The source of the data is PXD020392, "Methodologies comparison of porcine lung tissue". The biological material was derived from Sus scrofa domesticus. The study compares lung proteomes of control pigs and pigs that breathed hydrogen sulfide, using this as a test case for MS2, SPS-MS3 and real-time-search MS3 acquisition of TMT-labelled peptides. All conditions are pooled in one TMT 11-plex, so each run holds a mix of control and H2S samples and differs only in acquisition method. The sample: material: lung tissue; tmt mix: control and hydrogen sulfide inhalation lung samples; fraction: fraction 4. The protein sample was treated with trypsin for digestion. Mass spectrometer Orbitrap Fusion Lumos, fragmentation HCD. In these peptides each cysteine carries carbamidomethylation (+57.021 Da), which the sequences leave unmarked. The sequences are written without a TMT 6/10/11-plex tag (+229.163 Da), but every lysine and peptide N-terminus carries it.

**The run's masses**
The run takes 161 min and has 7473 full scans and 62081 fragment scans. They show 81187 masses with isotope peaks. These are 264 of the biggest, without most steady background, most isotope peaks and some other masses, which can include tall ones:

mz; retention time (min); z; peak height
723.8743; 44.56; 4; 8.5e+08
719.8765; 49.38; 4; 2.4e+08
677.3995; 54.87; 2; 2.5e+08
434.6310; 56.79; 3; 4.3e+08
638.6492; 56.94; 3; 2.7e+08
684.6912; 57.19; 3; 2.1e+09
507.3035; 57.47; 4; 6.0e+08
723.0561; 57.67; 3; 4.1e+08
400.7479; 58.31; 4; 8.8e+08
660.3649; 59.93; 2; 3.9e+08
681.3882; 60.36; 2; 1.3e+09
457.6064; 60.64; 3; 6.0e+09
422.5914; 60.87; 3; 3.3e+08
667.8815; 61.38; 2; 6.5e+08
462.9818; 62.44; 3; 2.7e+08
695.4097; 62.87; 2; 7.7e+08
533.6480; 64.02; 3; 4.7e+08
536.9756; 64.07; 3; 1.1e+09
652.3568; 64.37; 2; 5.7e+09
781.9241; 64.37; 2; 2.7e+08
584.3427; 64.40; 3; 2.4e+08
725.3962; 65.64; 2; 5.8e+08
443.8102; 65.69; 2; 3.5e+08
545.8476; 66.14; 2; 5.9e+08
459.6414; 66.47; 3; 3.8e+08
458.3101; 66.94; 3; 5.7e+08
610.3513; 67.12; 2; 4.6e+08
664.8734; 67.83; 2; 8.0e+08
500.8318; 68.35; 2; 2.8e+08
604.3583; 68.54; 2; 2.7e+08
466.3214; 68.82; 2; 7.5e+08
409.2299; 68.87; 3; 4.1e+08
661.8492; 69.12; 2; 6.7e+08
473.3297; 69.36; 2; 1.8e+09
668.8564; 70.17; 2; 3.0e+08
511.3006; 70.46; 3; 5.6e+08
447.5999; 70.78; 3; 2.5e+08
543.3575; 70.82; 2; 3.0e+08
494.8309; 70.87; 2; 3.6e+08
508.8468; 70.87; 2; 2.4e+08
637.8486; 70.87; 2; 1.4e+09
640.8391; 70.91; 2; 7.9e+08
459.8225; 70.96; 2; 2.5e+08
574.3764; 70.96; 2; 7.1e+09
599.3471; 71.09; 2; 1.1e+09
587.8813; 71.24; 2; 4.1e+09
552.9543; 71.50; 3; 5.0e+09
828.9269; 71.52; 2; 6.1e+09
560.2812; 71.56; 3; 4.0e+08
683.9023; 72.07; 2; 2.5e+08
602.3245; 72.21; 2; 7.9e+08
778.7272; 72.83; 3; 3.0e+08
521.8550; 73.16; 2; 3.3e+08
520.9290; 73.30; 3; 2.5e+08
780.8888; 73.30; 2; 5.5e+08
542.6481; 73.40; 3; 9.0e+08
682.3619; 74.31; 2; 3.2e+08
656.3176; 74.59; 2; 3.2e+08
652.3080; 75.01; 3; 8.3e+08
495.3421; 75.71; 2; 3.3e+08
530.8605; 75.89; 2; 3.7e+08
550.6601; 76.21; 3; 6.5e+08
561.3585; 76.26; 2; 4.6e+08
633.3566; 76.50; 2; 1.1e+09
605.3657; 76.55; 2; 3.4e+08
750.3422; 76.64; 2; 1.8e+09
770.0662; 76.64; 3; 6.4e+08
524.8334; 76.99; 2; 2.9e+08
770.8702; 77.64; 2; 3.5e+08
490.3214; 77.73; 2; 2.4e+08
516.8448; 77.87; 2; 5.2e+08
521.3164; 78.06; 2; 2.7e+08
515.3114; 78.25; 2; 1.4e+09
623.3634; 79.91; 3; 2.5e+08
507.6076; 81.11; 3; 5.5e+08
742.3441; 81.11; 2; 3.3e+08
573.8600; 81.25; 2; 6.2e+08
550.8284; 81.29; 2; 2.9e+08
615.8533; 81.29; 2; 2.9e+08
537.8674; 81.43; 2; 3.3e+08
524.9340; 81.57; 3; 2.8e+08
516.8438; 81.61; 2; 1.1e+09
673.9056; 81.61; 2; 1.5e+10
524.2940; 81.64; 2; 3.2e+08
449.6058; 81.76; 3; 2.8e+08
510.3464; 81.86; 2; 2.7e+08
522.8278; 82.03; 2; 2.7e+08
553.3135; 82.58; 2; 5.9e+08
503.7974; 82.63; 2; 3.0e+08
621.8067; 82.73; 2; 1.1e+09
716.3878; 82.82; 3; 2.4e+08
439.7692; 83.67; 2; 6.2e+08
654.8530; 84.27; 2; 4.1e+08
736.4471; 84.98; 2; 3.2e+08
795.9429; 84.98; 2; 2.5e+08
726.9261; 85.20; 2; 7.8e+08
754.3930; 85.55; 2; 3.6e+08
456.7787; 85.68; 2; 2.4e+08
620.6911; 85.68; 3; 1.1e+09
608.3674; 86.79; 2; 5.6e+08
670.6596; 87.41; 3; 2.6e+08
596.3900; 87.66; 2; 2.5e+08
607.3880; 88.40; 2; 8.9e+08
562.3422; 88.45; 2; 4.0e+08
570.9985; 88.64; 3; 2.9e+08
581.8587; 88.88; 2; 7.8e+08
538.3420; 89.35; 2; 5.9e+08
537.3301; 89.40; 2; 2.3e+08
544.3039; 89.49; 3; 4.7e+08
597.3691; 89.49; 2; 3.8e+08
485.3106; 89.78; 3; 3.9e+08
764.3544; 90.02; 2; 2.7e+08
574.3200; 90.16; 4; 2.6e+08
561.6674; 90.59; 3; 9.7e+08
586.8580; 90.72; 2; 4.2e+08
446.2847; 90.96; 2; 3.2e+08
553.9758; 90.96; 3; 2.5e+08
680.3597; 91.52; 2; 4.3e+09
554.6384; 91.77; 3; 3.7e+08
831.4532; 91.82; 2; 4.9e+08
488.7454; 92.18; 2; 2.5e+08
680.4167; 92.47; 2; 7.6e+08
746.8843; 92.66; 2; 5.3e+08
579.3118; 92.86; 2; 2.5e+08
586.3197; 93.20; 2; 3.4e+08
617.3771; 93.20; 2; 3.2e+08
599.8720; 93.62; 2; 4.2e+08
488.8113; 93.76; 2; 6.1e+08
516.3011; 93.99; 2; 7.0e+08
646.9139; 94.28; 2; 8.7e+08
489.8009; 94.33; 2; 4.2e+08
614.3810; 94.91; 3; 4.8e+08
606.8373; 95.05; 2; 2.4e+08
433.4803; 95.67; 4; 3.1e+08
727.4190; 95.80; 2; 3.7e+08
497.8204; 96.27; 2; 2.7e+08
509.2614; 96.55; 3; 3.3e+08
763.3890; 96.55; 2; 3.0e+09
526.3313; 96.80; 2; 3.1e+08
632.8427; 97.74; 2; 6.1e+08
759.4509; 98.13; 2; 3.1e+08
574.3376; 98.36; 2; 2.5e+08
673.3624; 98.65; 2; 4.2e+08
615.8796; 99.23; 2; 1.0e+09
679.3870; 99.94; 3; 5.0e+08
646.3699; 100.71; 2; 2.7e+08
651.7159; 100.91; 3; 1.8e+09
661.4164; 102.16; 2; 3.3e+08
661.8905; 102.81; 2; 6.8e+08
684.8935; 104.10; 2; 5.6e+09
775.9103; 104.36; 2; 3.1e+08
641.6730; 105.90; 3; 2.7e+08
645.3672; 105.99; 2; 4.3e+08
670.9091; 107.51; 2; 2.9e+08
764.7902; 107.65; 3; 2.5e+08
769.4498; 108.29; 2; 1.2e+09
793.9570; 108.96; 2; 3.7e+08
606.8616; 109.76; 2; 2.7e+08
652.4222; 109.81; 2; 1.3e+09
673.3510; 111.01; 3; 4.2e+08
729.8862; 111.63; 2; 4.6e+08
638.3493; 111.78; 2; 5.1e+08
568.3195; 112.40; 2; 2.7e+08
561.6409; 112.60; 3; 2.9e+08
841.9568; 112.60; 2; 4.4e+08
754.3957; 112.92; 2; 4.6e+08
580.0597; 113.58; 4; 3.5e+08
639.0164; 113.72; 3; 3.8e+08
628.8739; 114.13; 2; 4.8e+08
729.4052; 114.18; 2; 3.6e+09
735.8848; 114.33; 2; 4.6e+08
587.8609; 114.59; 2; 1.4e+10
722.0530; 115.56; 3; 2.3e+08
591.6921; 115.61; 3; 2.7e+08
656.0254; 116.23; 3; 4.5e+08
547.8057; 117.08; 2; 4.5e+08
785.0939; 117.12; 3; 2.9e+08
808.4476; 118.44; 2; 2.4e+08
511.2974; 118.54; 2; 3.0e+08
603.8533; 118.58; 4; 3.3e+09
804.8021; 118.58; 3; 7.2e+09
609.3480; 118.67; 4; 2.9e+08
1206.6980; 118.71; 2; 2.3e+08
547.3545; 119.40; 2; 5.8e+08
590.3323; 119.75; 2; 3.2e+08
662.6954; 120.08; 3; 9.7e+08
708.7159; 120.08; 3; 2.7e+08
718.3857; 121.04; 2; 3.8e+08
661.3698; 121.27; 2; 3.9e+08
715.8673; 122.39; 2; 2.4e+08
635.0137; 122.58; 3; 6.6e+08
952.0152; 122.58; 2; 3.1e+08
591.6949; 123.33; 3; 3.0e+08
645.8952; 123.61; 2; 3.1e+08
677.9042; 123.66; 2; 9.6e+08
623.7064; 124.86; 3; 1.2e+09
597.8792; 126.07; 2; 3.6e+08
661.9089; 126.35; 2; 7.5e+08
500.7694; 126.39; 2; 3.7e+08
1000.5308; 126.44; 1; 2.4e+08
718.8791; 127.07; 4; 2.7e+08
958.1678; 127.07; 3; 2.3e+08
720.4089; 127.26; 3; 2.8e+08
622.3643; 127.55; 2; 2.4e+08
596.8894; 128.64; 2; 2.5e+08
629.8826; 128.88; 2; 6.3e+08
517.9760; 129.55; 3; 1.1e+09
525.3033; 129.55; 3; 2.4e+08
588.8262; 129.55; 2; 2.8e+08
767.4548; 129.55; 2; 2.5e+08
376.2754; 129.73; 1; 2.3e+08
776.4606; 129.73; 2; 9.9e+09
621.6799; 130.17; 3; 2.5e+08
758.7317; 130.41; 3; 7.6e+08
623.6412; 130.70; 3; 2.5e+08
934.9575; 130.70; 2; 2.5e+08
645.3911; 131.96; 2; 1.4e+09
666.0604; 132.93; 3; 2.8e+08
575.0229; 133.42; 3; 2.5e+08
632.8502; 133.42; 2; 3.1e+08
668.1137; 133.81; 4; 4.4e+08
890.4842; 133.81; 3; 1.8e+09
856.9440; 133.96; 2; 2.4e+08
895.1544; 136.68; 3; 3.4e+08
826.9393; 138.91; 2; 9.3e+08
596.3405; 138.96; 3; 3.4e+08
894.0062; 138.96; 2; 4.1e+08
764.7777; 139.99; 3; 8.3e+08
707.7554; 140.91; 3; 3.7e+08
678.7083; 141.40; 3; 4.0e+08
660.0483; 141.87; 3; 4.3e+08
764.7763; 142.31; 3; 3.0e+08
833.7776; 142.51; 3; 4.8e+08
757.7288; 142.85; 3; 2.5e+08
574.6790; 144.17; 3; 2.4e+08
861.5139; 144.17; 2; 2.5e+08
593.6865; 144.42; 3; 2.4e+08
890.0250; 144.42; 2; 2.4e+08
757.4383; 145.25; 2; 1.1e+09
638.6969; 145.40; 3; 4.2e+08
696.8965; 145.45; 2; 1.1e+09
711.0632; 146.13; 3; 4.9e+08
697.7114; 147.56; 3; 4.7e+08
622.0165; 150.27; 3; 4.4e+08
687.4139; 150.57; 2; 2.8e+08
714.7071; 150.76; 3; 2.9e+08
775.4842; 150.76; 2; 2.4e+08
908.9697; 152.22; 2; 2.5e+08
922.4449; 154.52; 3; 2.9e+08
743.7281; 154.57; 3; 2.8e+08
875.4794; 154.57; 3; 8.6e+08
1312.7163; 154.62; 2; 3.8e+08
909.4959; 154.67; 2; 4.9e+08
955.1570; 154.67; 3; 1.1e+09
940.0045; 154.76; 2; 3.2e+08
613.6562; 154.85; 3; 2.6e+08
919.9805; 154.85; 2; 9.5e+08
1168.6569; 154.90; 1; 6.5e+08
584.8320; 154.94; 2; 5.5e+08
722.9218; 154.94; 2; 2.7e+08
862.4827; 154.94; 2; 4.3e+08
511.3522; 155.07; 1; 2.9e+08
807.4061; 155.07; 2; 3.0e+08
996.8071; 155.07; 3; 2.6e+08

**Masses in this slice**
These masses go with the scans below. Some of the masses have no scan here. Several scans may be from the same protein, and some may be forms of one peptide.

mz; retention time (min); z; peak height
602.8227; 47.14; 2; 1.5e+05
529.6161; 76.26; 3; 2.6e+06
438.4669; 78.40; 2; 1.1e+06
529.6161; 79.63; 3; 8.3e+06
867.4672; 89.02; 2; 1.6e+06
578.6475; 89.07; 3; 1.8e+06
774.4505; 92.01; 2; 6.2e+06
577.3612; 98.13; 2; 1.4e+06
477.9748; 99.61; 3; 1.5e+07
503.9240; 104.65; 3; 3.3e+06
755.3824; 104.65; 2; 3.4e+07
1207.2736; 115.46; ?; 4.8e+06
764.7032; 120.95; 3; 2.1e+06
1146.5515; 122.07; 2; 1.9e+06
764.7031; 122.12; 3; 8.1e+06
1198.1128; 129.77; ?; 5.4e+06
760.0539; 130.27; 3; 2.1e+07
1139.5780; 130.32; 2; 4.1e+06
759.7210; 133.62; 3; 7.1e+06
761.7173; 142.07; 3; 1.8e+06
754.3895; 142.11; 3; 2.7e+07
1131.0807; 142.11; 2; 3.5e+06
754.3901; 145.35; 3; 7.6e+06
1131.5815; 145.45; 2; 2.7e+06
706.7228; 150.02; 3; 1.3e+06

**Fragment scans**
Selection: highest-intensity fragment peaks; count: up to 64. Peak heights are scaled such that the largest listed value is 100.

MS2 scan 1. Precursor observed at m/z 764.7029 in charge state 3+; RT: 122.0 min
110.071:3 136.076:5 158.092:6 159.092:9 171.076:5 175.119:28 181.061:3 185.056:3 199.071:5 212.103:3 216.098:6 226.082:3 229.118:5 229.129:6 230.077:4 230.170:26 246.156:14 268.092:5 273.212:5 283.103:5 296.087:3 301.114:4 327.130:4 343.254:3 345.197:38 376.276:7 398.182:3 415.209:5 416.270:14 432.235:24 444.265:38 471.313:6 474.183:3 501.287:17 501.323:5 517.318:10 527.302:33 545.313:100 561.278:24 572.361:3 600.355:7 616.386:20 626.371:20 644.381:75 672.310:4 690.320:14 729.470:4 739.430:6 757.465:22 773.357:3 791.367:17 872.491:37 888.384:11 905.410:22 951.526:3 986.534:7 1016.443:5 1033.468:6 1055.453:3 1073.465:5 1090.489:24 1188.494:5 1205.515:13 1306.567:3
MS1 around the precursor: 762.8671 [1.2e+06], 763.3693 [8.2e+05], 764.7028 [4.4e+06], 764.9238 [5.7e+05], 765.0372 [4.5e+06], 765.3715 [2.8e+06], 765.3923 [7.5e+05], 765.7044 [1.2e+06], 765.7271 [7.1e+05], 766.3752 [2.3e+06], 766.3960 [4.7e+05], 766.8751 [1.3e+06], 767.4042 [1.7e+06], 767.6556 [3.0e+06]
Peak identities: 158.09 y1-NH3, 159.09 immonium W, 175.12 y1, 216.10 internal-NT, 229.12 internal-LD, 229.13 y2-NH3, 230.08 internal-DN, 230.17 whole tag, 246.16 y2, 301.11 internal-N[+0.9840]GQ, 345.20 b1, 415.21 y3-NH3, 416.27 a2, 432.24 y3, 444.27 b2, 474.18 internal-NTEE, 517.32 a3, 527.30 b3-H2O, 545.31 b3, 561.28 y4, 616.39 a4, 626.37 b4-H2O, 644.38 b4, 672.31 y5-H2O, 690.32 y5, 729.47 a5, 757.47 b5, 773.36 y6-H2O, 791.37 y6, 872.49 b6, 888.38 y7-NH3, 905.41 y7, 986.53 b7, 1016.44 y8-NH3, 1033.47 y8, 1073.47 y9-NH3, 1090.49 y9, 1188.49 y10-NH3, 1205.52 y10, 1306.57 y11
Putative IDs:
1) DVTVLDNTN[+0.9840]GQNTEEWAR (90%)

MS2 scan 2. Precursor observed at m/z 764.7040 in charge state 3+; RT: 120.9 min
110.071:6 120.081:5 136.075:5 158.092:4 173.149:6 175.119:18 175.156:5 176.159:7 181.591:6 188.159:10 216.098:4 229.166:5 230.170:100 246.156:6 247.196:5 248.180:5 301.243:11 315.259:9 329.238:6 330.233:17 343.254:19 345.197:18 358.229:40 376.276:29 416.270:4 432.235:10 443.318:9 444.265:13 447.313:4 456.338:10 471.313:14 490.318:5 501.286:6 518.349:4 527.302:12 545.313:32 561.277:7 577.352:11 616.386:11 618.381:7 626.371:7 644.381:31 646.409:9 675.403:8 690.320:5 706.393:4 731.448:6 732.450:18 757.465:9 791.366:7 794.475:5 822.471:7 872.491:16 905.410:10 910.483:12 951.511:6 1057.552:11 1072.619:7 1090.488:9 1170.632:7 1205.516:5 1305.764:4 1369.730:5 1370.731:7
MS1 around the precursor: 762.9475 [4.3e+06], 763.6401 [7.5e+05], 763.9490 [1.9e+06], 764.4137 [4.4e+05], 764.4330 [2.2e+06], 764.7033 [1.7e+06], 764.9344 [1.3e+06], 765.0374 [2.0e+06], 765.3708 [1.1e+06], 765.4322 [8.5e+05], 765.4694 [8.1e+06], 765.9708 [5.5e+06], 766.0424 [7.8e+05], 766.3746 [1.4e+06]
Same precursor as scan 1. Shared peaks include scan 1's y2, y3, y4, y5, y6, y7, y9 and y10.
Peak identities: 158.09 y1-NH3, 175.12 y1, 230.17 whole tag, 246.16 y2, 345.20 b1, 416.27 a2, 432.24 y3, 444.27 b2, 527.30 b3-H2O, 545.31 b3, 561.28 y4, 616.39 a4, 626.37 b4-H2O, 644.38 b4, 690.32 y5, 757.47 b5, 791.37 y6, 872.49 b6, 905.41 y7, 1090.49 y9, 1205.52 y10
Putative IDs:
1) DVTVLDNTN[+0.9840]GQNTEEWAR (90%)

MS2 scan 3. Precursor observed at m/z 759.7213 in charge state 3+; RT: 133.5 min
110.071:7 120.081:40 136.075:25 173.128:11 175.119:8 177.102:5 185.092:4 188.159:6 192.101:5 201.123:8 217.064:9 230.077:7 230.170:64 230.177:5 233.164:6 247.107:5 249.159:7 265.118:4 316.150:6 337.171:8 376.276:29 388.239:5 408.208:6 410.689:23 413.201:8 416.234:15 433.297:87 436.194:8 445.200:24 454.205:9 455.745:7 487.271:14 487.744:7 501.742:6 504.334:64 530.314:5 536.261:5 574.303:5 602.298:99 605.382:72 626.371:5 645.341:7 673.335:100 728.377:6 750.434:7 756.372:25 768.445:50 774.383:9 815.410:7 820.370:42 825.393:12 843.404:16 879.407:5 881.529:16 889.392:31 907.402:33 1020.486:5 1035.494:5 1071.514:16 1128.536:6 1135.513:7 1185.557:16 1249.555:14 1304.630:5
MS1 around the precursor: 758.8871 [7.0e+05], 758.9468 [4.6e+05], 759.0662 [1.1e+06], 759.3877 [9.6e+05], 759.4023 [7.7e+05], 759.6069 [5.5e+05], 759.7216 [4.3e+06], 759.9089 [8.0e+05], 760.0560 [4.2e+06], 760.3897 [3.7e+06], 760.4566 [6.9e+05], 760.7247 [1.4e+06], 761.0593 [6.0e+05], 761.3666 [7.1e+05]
Peak identities: 120.08 immonium F, 136.08 immonium Y, 173.13 internal-SL-CO, 201.12 internal-SL, 230.08 internal-DGG, 230.17 whole tag, 247.11 internal-YT-H2O, 265.12 internal-YT, 316.15 internal-SLD, 376.28 y1, 388.24 a2, 416.23 b2, 433.30 y2, 487.27 b3, 504.33 y3, 574.30 a4, 602.30 b4, 605.38 y4, 645.34 a5, 673.34 b5, 750.43 y5-H2O, 756.37 b6-CH4SO, 768.45 y5, 820.37 b6, 843.40 b7-CH4SO, 879.41 a7, 881.53 y6, 889.39 b7-H2O, 907.40 b7, 1020.49 b8, 1071.51 b9-CH4SO, 1128.54 b10-CH4SO, 1135.51 b9, 1185.56 b11-CH4SO, 1249.56 b11
Putative IDs:
1) GEADAM[+15.9949]SLDGGFIYTAGK (65%)
2) GEADAM[+15.9949]SLDGGFLYTAGK (30%)
The I/L forms fit the peaks equally well.

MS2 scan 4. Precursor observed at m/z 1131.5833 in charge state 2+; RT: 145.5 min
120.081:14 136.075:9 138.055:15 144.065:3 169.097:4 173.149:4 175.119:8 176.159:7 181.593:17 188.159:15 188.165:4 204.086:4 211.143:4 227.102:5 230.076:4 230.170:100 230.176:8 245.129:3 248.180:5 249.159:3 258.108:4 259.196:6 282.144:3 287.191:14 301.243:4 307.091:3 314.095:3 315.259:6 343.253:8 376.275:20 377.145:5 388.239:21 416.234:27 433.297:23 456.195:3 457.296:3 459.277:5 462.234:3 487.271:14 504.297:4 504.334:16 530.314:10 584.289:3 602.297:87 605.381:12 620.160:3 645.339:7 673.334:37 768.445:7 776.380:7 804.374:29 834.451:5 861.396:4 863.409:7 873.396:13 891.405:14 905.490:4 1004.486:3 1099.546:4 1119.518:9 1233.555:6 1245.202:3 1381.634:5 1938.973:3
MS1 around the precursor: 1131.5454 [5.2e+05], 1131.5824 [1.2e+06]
Peak identities: 120.08 immonium F, 136.08 immonium Y, 230.08 internal-DGG, 230.17 whole tag, 258.11 internal-ADA, 259.20 a1, 287.19 b1, 376.28 y1, 377.15 internal-DGGF, 388.24 a2, 416.23 b2, 433.30 y2, 459.28 a3, 487.27 b3, 504.33 y3, 584.29 b4-H2O, 602.30 b4, 605.38 y4, 645.34 a5, 673.33 b5, 768.45 y5, 776.38 a6, 804.37 b6, 863.41 a7, 873.40 b7-H2O, 891.41 b7, 1004.49 b8, 1119.52 b9, 1233.56 b11
Putative IDs:
1) GEADAMSLDGGFIYTAGK with an M+1 precursor (80%)
2) GEADAMSLDGGFLYTAGK with an M+1 precursor (15%)
The I/L forms fit the peaks equally well.

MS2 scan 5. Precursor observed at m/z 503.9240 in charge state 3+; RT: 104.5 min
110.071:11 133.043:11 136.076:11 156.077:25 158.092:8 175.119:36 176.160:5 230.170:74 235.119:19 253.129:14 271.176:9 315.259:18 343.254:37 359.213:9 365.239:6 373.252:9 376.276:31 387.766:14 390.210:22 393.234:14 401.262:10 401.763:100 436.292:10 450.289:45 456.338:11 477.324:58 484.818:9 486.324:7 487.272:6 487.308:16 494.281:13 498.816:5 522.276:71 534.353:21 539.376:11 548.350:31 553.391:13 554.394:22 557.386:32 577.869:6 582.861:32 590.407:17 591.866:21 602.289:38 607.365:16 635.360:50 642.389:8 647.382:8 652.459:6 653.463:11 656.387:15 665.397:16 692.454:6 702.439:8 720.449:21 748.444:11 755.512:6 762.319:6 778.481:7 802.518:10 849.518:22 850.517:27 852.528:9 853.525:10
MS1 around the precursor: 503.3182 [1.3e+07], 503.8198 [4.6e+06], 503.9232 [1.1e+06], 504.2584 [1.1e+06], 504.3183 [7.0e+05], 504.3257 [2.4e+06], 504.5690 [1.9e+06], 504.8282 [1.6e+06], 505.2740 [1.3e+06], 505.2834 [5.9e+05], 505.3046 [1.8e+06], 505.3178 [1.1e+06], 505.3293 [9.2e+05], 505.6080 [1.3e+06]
Peak identities: 133.04 immonium C(cam), 136.08 immonium Y, 158.09 y1-NH3, 175.12 y1, 230.17 whole tag, 365.24 a1, 390.21 y3, 393.23 b1, 494.28 a2, 522.28 b2, 602.29 y5, 607.37 a3, 635.36 b3, 720.45 a4, 748.44 b4, 762.32 y6
Putative IDs:
1) YELLCPDNTR (99%)

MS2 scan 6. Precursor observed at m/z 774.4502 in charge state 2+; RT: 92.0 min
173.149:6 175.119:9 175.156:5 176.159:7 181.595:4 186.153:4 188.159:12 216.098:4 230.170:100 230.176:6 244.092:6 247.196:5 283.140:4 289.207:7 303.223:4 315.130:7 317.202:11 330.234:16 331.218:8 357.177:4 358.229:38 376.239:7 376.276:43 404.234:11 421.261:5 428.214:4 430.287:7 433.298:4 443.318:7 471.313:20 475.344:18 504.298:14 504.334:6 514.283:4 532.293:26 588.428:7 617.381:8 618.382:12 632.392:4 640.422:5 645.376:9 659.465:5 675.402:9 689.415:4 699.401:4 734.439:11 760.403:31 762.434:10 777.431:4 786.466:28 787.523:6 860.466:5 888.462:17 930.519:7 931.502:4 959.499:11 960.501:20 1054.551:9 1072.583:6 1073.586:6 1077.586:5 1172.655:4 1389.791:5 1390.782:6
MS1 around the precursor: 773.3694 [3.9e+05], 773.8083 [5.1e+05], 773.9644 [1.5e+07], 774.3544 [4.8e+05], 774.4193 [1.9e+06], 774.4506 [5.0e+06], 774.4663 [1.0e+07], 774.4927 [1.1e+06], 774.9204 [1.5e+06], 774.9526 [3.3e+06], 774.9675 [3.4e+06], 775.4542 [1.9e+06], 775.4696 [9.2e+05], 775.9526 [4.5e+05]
Peak identities: 230.17 whole tag, 283.14 internal-PGQ, 330.23 a1, 358.23 b1, 376.28 y1, 443.32 a2, 471.31 b2, 504.33 y2, 618.38 b3, 632.39 y3, 675.40 b4, 689.42 y4, 734.44 a5, 762.43 b5, 786.47 y5, 930.52 y7, 1077.59 y8, 1172.66 y9-H2O
Putative IDs:
1) QLFGSPGQQK (99%)

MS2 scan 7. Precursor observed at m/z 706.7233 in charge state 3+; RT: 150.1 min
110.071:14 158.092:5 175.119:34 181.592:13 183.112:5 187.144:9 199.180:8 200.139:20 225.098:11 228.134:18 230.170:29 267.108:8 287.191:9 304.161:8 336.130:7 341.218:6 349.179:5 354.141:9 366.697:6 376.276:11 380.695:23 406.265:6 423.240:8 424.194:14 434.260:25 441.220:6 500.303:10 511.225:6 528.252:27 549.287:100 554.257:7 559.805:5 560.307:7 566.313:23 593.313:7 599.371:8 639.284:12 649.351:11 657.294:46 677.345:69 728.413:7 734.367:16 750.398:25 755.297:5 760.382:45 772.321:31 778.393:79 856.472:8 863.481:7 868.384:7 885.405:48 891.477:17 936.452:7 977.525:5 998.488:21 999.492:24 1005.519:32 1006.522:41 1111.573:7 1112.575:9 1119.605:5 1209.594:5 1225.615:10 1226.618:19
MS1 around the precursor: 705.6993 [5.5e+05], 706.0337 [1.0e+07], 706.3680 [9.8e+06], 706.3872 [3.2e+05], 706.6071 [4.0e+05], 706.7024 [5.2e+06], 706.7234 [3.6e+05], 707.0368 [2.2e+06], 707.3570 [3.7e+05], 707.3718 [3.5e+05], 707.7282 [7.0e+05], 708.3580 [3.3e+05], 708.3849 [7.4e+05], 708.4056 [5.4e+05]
Peak identities: 158.09 y1-NH3, 175.12 y1, 181.59 y3-NH3++, 230.17 whole tag, 500.30 b3, 599.37 b4, 728.41 b5, 856.47 b6, 936.45 y8
Putative IDs:
1) AAQVEQVLLTEQAQFGR with an M+1 precursor (45%)

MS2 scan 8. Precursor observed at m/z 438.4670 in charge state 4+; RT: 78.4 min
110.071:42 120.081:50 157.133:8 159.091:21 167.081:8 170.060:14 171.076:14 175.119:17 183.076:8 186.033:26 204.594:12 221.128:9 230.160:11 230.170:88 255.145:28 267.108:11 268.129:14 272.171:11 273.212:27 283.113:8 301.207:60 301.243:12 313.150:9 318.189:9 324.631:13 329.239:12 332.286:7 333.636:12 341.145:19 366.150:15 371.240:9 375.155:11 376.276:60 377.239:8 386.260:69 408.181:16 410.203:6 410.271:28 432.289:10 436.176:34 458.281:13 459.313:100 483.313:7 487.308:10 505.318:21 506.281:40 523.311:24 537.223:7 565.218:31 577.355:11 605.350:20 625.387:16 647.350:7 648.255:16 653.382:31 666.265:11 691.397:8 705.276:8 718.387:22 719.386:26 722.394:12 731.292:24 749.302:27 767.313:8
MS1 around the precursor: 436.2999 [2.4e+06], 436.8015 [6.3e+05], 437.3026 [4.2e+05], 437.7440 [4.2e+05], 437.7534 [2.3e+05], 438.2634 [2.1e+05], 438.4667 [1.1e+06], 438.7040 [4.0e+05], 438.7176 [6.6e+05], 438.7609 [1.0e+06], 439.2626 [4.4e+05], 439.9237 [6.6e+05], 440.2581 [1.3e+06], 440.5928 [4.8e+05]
Peak identities: none
Putative IDs: unidentified

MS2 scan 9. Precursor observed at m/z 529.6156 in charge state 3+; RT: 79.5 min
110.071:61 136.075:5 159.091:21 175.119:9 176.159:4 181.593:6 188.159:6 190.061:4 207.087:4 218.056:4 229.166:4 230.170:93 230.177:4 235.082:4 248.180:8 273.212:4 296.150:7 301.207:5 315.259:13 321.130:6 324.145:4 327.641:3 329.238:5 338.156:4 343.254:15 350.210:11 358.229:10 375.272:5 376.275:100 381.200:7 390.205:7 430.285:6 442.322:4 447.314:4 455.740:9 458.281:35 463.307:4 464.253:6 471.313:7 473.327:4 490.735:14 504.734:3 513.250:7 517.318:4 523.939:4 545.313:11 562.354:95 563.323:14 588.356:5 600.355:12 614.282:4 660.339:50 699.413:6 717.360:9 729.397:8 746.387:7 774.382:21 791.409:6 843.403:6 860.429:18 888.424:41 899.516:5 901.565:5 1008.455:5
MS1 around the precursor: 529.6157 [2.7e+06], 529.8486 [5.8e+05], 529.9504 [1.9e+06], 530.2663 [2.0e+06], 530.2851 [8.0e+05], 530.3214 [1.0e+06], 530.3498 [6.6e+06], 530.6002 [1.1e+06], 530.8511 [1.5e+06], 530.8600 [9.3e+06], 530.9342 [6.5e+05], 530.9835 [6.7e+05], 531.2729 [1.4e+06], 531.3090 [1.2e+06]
Peak identities: 110.07 immonium H, 159.09 immonium W, 230.17 whole tag, 296.15 internal-HW-CO, 315.26 a1, 324.15 internal-HW, 343.25 b1, 350.21 y3++, 376.28 y1, 430.29 a2, 455.74 y6-NH3++, 458.28 b2, 464.25 y6++, 504.73 b8-NH3++, 513.25 b8++, 517.32 a3, 523.94 prec-NH3+++, 545.31 b3, 562.35 y2, 614.28 y9-NH3++, 660.34 b4, 699.41 y3, 717.36 b5, 746.39 a6, 774.38 b6, 860.43 a7, 888.42 b7, 1008.46 b8-NH3
Putative IDs:
1) IDSN[+0.9840]GGNHWK (99%)

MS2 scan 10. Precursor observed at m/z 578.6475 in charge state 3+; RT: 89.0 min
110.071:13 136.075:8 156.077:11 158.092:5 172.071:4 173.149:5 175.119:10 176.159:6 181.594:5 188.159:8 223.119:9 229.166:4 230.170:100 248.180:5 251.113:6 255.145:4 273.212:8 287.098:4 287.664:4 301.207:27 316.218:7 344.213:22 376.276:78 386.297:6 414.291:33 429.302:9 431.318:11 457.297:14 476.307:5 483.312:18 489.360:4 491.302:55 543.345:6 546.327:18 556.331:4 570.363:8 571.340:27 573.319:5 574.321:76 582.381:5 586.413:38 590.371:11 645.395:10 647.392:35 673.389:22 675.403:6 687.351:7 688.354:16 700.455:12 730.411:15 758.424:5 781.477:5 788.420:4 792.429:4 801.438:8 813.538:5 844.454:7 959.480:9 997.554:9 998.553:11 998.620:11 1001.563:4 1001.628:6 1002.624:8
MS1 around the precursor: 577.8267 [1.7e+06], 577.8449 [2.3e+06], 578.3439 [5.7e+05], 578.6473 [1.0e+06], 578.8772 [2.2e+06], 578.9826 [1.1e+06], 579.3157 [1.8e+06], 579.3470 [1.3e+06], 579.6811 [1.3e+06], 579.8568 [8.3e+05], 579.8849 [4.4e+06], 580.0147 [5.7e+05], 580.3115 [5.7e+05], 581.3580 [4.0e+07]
Peak identities: 172.07 internal-GN, 230.17 whole tag, 273.21 a1, 287.10 internal-GND, 301.21 b1, 376.28 y1, 386.30 a2, 414.29 b2, 491.30 y2, 546.33 a3, 574.32 b3, 590.37 y3, 645.40 a4, 647.39 y4, 673.39 b4, 730.41 b5, 758.42 y5-NH3, 844.45 b6, 959.48 b7
Putative IDs:
1) ALCVGNDQGVDK (99%)

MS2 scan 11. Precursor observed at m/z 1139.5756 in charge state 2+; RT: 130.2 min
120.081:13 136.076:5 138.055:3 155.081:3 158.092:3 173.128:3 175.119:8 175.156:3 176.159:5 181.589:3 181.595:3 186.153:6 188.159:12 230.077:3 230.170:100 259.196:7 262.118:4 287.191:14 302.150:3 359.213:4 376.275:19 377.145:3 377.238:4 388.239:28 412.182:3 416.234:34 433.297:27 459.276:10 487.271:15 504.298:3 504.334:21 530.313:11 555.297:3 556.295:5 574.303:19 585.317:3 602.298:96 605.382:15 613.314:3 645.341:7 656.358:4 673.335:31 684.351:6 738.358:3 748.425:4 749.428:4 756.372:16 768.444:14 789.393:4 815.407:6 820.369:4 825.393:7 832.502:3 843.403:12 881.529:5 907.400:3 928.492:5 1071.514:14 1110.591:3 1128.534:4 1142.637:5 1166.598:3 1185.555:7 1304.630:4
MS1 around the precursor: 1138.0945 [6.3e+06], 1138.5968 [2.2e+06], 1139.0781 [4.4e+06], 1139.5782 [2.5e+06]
Peak identities: 120.08 immonium F, 136.08 immonium Y, 230.08 internal-DGG, 230.17 whole tag, 259.20 a1, 262.12 internal-GGF, 287.19 b1, 376.28 y1, 377.15 internal-DGGF, 388.24 a2, 416.23 b2, 433.30 y2, 459.28 a3, 487.27 b3, 504.33 y3, 574.30 a4, 602.30 b4, 605.38 y4, 645.34 a5, 673.34 b5, 756.37 b6-CH4SO, 768.44 y5, 820.37 b6, 843.40 b7-CH4SO, 881.53 y6, 907.40 b7, 1071.51 b9-CH4SO, 1128.53 b10-CH4SO, 1142.64 y9, 1185.56 b11-CH4SO
Putative IDs:
1) GEADAM[+15.9949]SLDGGFIYTAGK with an M+1 precursor (80%)
2) GEADAM[+15.9949]SLDGGFLYTAGK with an M+1 precursor (15%)
The I/L forms fit the peaks equally well.

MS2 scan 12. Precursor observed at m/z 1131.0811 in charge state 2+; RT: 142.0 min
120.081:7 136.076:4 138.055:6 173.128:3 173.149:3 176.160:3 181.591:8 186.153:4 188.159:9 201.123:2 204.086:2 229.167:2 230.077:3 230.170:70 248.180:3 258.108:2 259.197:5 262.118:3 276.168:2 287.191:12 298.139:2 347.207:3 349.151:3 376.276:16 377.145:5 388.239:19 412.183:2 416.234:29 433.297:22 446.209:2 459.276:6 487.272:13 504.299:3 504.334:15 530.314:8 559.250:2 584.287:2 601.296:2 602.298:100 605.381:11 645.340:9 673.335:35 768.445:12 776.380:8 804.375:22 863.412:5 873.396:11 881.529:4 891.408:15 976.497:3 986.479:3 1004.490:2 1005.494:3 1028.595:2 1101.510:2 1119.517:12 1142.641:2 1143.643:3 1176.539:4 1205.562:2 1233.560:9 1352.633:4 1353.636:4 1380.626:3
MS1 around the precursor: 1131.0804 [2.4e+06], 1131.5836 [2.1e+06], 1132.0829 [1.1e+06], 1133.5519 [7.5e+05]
Peak identities: 120.08 immonium F, 136.08 immonium Y, 173.13 internal-SL-CO, 201.12 internal-SL, 230.08 internal-DGG, 230.17 whole tag, 258.11 internal-ADA, 259.20 a1, 262.12 internal-GGF, 287.19 b1, 376.28 y1, 377.15 internal-DGGF, 388.24 a2, 416.23 b2, 433.30 y2, 459.28 a3, 487.27 b3, 504.33 y3, 584.29 b4-H2O, 602.30 b4, 605.38 y4, 645.34 a5, 673.34 b5, 768.45 y5, 776.38 a6, 804.38 b6, 863.41 a7, 873.40 b7-H2O, 881.53 y6, 891.41 b7, 976.50 a8, 986.48 b8-H2O, 1004.49 b8, 1005.49 b8 isotope, 1028.60 y7, 1101.51 b9-H2O, 1119.52 b9, 1142.64 y9, 1176.54 b10, 1205.56 a11, 1233.56 b11, 1352.63 a12, 1353.64 a12 isotope, 1380.63 b12
Putative IDs:
1) GEADAMSLDGGFIYTAGK (65%)
2) GEADAMSLDGGFLYTAGK (30%)
The I/L forms fit the peaks equally well.

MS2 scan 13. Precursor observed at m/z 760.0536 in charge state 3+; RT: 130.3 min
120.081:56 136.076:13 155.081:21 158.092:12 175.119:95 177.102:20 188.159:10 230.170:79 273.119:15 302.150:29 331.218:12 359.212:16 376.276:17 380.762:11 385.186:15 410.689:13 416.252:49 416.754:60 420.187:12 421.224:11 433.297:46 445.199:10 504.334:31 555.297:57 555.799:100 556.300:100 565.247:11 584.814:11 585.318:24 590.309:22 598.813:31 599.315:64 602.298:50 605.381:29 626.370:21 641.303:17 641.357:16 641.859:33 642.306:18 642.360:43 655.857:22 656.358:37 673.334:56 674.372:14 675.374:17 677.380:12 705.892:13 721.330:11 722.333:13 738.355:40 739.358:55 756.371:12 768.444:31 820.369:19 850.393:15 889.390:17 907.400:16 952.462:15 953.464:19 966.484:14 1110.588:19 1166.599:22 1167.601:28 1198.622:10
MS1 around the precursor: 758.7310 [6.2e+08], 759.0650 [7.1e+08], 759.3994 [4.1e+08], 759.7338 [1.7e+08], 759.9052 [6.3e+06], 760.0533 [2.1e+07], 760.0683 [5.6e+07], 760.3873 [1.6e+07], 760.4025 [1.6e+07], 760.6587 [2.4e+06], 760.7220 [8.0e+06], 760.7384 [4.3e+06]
Peak identities: 120.08 immonium F, 136.08 immonium Y, 230.17 whole tag, 376.28 y1, 433.30 y2, 504.33 y3, 602.30 b4, 605.38 y4, 673.33 b5, 756.37 b6-CH4SO, 768.44 y5, 820.37 b6, 889.39 b7-H2O, 907.40 b7
Putative IDs:
1) GEADAM[+15.9949]SLDGGFIYTAGK with an M+1 precursor (80%)
2) GEADAM[+15.9949]SLDGGFLYTAGK with an M+1 precursor (15%)
The I/L forms fit the peaks equally well.

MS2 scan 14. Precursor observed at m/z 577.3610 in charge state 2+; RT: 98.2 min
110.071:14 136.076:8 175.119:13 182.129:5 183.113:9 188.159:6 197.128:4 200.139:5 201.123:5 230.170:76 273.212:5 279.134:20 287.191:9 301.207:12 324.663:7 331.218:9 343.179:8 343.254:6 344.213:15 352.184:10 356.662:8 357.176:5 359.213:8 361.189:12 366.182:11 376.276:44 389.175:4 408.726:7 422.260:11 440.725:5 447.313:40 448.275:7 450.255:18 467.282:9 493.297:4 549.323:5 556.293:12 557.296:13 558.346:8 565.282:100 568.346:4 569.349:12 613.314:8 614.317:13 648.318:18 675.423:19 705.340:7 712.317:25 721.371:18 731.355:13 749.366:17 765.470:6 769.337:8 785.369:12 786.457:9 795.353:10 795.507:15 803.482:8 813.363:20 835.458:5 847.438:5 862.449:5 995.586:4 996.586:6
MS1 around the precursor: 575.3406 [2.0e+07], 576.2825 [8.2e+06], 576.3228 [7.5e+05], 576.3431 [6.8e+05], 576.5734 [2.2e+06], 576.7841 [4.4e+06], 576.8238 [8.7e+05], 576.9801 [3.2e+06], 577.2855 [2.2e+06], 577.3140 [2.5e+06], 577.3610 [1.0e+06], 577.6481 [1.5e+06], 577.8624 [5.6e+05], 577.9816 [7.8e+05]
Peak identities: 175.12 y1, 230.17 whole tag, 331.22 a1, 359.21 b1, 569.35 b3, 765.47 b5, 795.51 y7
Putative IDs:
1) EPLPVLTR (35%)
Another precursor seems to contribute: GYDM[+15.9949]TLQVEAK, charge 3, m/z 576.98; its peaks: 376.28 y1, 447.31 y2, 450.26 b2, 565.28 b3, 675.42 y4, 712.32 b4, 803.48 y5, 813.36 b5

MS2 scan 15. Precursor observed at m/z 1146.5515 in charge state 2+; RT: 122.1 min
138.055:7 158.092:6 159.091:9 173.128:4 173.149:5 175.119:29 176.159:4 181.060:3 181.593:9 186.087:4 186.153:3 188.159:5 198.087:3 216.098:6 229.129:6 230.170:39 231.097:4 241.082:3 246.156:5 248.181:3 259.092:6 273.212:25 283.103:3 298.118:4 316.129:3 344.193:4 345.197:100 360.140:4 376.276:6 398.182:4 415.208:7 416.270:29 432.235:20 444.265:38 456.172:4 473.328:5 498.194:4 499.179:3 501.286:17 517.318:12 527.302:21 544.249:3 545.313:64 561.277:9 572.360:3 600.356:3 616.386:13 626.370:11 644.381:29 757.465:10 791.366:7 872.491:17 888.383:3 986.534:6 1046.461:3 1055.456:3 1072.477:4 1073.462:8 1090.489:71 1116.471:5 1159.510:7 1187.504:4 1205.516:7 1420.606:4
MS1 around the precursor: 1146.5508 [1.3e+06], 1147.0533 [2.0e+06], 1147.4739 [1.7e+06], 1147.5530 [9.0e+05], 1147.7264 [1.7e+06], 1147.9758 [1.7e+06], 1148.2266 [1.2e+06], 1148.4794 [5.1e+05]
Same neutral mass as scan 1, in a different charge state and at about the same time. Recurring here: that scan's b7, y1, y2, y3, y4, y6, y9 and y10.
Peak identities: 158.09 y1-NH3, 159.09 immonium W, 175.12 y1, 186.09 internal-GQ, 198.09 internal-NT-H2O, 216.10 internal-NT, 229.13 y2-NH3, 230.17 whole tag, 231.10 internal-TE, 241.08 internal-EE-H2O, 246.16 y2, 259.09 internal-EE, 298.12 internal-EW-H2O, 316.13 internal-EW, 345.20 b1, 360.14 internal-TEE, 415.21 y3-NH3, 416.27 a2, 432.24 y3, 444.27 b2, 517.32 a3, 527.30 b3-H2O, 544.25 y4-NH3, 545.31 b3, 561.28 y4, 616.39 a4, 626.37 b4-H2O, 644.38 b4, 757.47 b5, 791.37 y6, 872.49 b6, 888.38 y7-NH3, 986.53 b7, 1072.48 y9-H2O, 1073.46 y9-NH3, 1090.49 y9, 1187.50 y10-H2O, 1205.52 y10, 1420.61 y12
Putative IDs:
1) DVTVLDNTN[+0.9840]GQNTEEWAR (99%)

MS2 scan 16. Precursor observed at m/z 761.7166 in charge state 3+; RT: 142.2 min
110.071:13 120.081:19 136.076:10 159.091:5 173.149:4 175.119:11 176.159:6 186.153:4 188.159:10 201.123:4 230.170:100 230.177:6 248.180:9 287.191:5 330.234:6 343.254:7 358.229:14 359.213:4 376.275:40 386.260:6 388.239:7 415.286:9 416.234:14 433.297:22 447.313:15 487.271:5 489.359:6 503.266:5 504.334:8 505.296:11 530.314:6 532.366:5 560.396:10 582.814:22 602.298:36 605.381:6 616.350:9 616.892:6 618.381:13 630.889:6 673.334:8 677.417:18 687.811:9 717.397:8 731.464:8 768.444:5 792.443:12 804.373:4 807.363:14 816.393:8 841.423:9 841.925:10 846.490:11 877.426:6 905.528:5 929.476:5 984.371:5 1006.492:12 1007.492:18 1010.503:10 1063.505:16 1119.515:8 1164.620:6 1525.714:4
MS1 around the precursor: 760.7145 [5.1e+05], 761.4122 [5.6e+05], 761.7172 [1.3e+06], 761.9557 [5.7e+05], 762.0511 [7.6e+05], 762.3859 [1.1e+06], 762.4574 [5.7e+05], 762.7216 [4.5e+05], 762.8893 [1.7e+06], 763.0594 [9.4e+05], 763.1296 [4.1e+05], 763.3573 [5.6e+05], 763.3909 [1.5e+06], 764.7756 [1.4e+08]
Peak identities: none
Putative IDs: no peptide assigned

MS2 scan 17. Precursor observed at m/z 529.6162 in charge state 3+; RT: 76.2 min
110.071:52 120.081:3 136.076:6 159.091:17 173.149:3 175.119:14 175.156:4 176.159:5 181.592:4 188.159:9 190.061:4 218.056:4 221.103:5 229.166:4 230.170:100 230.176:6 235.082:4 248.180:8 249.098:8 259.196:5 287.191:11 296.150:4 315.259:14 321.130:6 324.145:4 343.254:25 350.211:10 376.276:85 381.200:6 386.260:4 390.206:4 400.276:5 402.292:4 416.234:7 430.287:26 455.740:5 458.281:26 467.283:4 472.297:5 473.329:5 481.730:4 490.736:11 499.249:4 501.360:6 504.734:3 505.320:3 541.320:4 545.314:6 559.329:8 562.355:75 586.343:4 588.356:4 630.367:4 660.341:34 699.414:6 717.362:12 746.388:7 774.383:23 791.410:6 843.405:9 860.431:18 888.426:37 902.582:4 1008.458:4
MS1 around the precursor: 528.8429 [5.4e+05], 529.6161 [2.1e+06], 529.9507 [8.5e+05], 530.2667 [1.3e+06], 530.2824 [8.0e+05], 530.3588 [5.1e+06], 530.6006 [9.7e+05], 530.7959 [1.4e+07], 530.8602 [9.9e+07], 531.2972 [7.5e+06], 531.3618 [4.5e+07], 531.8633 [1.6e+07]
The same precursor as scan 9, but 3 min earlier. Shared peaks include that scan's b4, b5, b6, b7, y1, y2, y3 and y3++.
Peak identities: 110.07 immonium H, 159.09 immonium W, 230.17 whole tag, 296.15 internal-HW-CO, 315.26 a1, 324.15 internal-HW, 343.25 b1, 350.21 y3++, 376.28 y1, 430.29 a2, 455.74 y6-NH3++, 458.28 b2, 504.73 b8-NH3++, 545.31 b3, 562.36 y2, 660.34 b4, 699.41 y3, 717.36 b5, 746.39 a6, 774.38 b6, 860.43 a7, 888.43 b7, 1008.46 b8-NH3
Putative IDs:
1) IDSN[+0.9840]GGNHWK (99%)

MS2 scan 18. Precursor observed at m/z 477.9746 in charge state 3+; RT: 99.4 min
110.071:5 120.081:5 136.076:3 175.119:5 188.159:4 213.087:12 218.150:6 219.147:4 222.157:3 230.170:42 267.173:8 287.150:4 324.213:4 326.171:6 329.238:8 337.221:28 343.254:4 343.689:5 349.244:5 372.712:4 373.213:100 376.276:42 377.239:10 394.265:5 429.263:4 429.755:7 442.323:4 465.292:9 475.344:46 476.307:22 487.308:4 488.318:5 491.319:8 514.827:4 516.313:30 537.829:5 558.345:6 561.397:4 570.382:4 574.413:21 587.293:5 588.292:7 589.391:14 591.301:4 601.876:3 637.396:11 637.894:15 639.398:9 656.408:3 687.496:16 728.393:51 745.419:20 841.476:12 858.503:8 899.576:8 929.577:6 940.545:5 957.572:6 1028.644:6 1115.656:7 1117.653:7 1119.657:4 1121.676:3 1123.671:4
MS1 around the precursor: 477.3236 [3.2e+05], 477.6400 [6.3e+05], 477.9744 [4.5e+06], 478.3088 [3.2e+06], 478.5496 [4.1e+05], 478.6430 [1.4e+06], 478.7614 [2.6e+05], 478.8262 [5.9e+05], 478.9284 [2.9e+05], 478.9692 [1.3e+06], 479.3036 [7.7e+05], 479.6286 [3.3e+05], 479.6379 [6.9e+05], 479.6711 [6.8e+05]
Peak identities: 120.08 immonium F, 213.09 internal-PD, 230.17 whole tag, 267.17 b2++, 326.17 internal-PDI, 349.24 a1, 373.21 b4++, 376.28 y1, 377.24 b1, 429.76 b5++, 475.34 y2, 516.31 b2-NH3, 574.41 y3, 687.50 y4, 728.39 b4-NH3, 745.42 b4, 841.48 b5-NH3, 858.50 b5, 899.58 y6, 929.58 a6, 940.55 b6-NH3, 957.57 b6
Putative IDs:
1) FRPDIVVK (99%)

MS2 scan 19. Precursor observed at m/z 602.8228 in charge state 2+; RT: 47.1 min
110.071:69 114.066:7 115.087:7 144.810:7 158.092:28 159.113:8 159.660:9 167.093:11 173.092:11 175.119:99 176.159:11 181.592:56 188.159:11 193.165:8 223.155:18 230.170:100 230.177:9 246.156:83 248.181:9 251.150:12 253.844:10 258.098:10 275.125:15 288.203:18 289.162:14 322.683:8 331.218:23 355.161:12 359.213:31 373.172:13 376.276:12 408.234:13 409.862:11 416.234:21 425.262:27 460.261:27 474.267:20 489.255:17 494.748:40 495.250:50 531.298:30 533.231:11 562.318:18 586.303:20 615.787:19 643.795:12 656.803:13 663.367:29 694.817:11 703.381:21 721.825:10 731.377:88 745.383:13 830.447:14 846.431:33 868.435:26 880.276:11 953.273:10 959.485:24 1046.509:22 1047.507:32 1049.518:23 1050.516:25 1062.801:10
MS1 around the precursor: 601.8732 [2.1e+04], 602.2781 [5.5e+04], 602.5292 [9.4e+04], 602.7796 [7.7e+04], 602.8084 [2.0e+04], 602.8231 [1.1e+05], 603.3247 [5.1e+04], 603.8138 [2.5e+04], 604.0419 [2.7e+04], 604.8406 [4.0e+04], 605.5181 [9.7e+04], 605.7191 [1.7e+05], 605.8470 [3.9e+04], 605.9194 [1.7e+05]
Peak identities: 158.09 y1-NH3, 175.12 y1, 230.17 whole tag, 246.16 y2, 331.22 a1, 359.21 b1, 373.17 internal-TAAE, 460.26 b2, 474.27 y4, 531.30 b3, 703.38 a5, 731.38 b5, 745.38 y7, 830.45 b6, 846.43 y8, 959.49 b7
Putative IDs:
1) ETAAEVEAR (99%)

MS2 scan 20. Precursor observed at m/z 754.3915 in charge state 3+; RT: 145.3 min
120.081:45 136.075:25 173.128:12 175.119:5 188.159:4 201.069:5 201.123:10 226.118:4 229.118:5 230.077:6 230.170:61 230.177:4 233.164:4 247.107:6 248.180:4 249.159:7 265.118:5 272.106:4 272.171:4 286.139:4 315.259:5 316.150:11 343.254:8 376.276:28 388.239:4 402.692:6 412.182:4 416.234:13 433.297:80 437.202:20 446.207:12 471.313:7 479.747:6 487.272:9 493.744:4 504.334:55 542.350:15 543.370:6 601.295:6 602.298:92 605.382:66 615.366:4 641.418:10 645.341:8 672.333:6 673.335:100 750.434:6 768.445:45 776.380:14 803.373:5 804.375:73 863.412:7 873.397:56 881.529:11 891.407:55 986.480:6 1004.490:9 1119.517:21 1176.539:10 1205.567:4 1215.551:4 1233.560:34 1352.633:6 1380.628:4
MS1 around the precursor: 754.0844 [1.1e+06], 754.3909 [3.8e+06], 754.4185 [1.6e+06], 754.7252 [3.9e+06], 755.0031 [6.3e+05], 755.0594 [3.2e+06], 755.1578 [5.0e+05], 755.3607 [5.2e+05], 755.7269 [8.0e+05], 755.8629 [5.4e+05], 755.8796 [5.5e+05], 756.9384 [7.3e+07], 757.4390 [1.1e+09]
Peak identities: 120.08 immonium F, 136.08 immonium Y, 173.13 internal-SL-CO, 201.12 internal-SL, 229.12 internal-LD, 230.08 internal-DGG, 230.17 whole tag, 247.11 internal-YT-H2O, 265.12 internal-YT, 286.14 internal-LDG, 316.15 internal-SLD, 376.28 y1, 388.24 a2, 416.23 b2, 433.30 y2, 487.27 b3, 504.33 y3, 602.30 b4, 605.38 y4, 645.34 a5, 673.34 b5, 750.43 y5-H2O, 768.45 y5, 776.38 a6, 804.38 b6, 863.41 a7, 873.40 b7-H2O, 881.53 y6, 891.41 b7, 986.48 b8-H2O, 1004.49 b8, 1119.52 b9, 1176.54 b10, 1205.57 a11, 1215.55 b11-H2O, 1233.56 b11, 1352.63 a12, 1380.63 b12
Putative IDs:
1) GEADAMSLDGGFIYTAGK (65%)
2) GEADAMSLDGGFLYTAGK (30%)
The I/L forms fit the peaks equally well.

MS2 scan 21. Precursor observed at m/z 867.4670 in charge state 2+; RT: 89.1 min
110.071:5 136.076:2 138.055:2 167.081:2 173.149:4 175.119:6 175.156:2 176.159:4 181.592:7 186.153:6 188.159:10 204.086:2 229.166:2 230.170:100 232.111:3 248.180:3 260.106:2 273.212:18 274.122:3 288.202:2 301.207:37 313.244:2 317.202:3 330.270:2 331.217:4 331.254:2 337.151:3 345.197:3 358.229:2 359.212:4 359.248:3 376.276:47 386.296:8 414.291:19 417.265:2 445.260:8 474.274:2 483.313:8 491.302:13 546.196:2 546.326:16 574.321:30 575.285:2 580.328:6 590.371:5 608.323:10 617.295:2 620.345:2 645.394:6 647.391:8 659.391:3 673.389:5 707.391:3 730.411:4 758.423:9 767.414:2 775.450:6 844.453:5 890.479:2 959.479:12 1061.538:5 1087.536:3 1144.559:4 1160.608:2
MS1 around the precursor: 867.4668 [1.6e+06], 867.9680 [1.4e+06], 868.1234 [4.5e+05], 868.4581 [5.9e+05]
The same neutral mass as scan 10, in a different charge state and at about the same time. The peaks in common include that scan's b4, b5, b6, b7, y1, y2, y3 and y4.
Peak identities: 230.17 whole tag, 232.11 internal-CV-CO, 260.11 internal-CV, 273.21 a1, 274.12 internal-LC, 301.21 b1, 359.25 y1-NH3, 376.28 y1, 386.30 a2, 414.29 b2, 474.27 y2-NH3, 491.30 y2, 546.33 a3, 574.32 b3, 590.37 y3, 645.39 a4, 647.39 y4, 673.39 b4, 730.41 b5, 758.42 y5-NH3, 775.45 y5, 844.45 b6, 890.48 y6, 959.48 b7, 1061.54 y8, 1087.54 b8, 1144.56 b9, 1160.61 y9
Putative IDs:
1) ALCVGNDQGVDK (99%)

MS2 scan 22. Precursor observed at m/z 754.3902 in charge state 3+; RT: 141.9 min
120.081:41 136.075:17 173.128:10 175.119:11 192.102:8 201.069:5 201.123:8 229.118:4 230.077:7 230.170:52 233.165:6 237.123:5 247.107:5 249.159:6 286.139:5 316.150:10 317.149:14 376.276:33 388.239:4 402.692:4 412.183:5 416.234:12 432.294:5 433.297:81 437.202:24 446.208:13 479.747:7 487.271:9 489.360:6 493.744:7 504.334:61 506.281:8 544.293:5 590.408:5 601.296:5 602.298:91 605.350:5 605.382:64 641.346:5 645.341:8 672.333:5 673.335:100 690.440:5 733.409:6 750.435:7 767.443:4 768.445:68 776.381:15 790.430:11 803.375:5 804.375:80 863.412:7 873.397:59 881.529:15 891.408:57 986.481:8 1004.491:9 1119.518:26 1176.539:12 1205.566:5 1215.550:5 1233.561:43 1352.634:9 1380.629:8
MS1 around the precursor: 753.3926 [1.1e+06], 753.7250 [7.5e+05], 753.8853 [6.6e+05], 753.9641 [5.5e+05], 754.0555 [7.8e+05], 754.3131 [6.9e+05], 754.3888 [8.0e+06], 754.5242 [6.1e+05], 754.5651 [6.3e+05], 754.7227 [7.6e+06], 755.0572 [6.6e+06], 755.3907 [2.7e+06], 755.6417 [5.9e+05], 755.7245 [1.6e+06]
Peak identities: 120.08 immonium F, 136.08 immonium Y, 173.13 internal-SL-CO, 201.12 internal-SL, 229.12 internal-LD, 230.08 internal-DGG, 230.17 whole tag, 286.14 internal-LDG, 316.15 internal-SLD, 376.28 y1, 388.24 a2, 416.23 b2, 433.30 y2, 487.27 b3, 504.33 y3, 602.30 b4, 605.38 y4, 645.34 a5, 673.34 b5, 750.44 y5-H2O, 768.45 y5, 776.38 a6, 804.38 b6, 863.41 a7, 873.40 b7-H2O, 881.53 y6, 891.41 b7, 986.48 b8-H2O, 1004.49 b8, 1119.52 b9, 1176.54 b10, 1205.57 a11, 1215.55 b11-H2O, 1233.56 b11, 1352.63 a12, 1380.63 b12
Putative IDs:
1) GEADAMSLDGGFIYTAGK (65%)
2) GEADAMSLDGGFLYTAGK (30%)
The I/L forms fit the peaks equally well.

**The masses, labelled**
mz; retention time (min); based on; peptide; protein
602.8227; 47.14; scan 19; ETAAEVEAR; LTF
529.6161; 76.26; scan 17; IDSN[+0.9840]GGNHWK; FBXO6
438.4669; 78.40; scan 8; not assigned; -
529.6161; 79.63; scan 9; IDSN[+0.9840]GGNHWK; FBXO6
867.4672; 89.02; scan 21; ALCVGNDQGVDK; LTF
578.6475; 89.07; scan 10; ALCVGNDQGVDK; LTF
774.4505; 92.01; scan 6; QLFGSPGQQK; LTF
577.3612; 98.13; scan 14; EPLPVLTR (only a guess); Ubiquitin thioesterase OTU (A0A480ZEB3), if the peptide is right
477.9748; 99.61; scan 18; FRPDIVVK; FBXO6
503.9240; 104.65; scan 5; YELLCPDNTR; LTF
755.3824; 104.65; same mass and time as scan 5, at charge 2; YELLCPDNTR; LTF
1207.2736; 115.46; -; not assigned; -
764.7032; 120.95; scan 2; DVTVLDNTN[+0.9840]GQNTEEWAR; LTF
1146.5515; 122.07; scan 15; DVTVLDNTN[+0.9840]GQNTEEWAR; LTF
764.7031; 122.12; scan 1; DVTVLDNTN[+0.9840]GQNTEEWAR; LTF
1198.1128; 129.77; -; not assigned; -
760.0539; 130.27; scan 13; GEADAM[+15.9949]SLDGGFIYTAGK with an M+1 precursor (I or L uncertain); LTF (or a close relative)
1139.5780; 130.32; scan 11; GEADAM[+15.9949]SLDGGFIYTAGK with an M+1 precursor (I or L uncertain); LTF (or a close relative)
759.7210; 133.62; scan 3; GEADAM[+15.9949]SLDGGFIYTAGK (I or L uncertain); LTF (or a close relative)
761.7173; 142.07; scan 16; not assigned; -
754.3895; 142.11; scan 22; GEADAMSLDGGFIYTAGK (I or L uncertain); LTF (or a close relative)
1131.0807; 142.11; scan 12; GEADAMSLDGGFIYTAGK (I or L uncertain); LTF (or a close relative)
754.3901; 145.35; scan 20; GEADAMSLDGGFIYTAGK (I or L uncertain); LTF (or a close relative)
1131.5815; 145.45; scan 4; GEADAMSLDGGFIYTAGK with an M+1 precursor (I or L uncertain); LTF (or a close relative)
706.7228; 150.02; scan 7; AAQVEQVLLTEQAQFGR with an M+1 precursor (only a guess); LTF, if the peptide is right

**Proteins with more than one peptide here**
- Scans 1, 2, 3, 4, 5, 6, 10, 11, 12, 13, 15, 19, 20, 21 and 22: 6 peptides of Lactotransferrin (LTF, P14632). These scans cover residues 242-251, 302-311, 348-356, 402-419, 518-529 and 560-577 of its 704 residues. 1 of the peptides could also come from a close relative. Scan 7 may belong here too.
- Scans 9, 17 and 18: 2 peptides of F-box protein 6 (FBXO6, A0A8D1R6M5). These scans cover residues 359-368 and 417-424 of its 528 residues.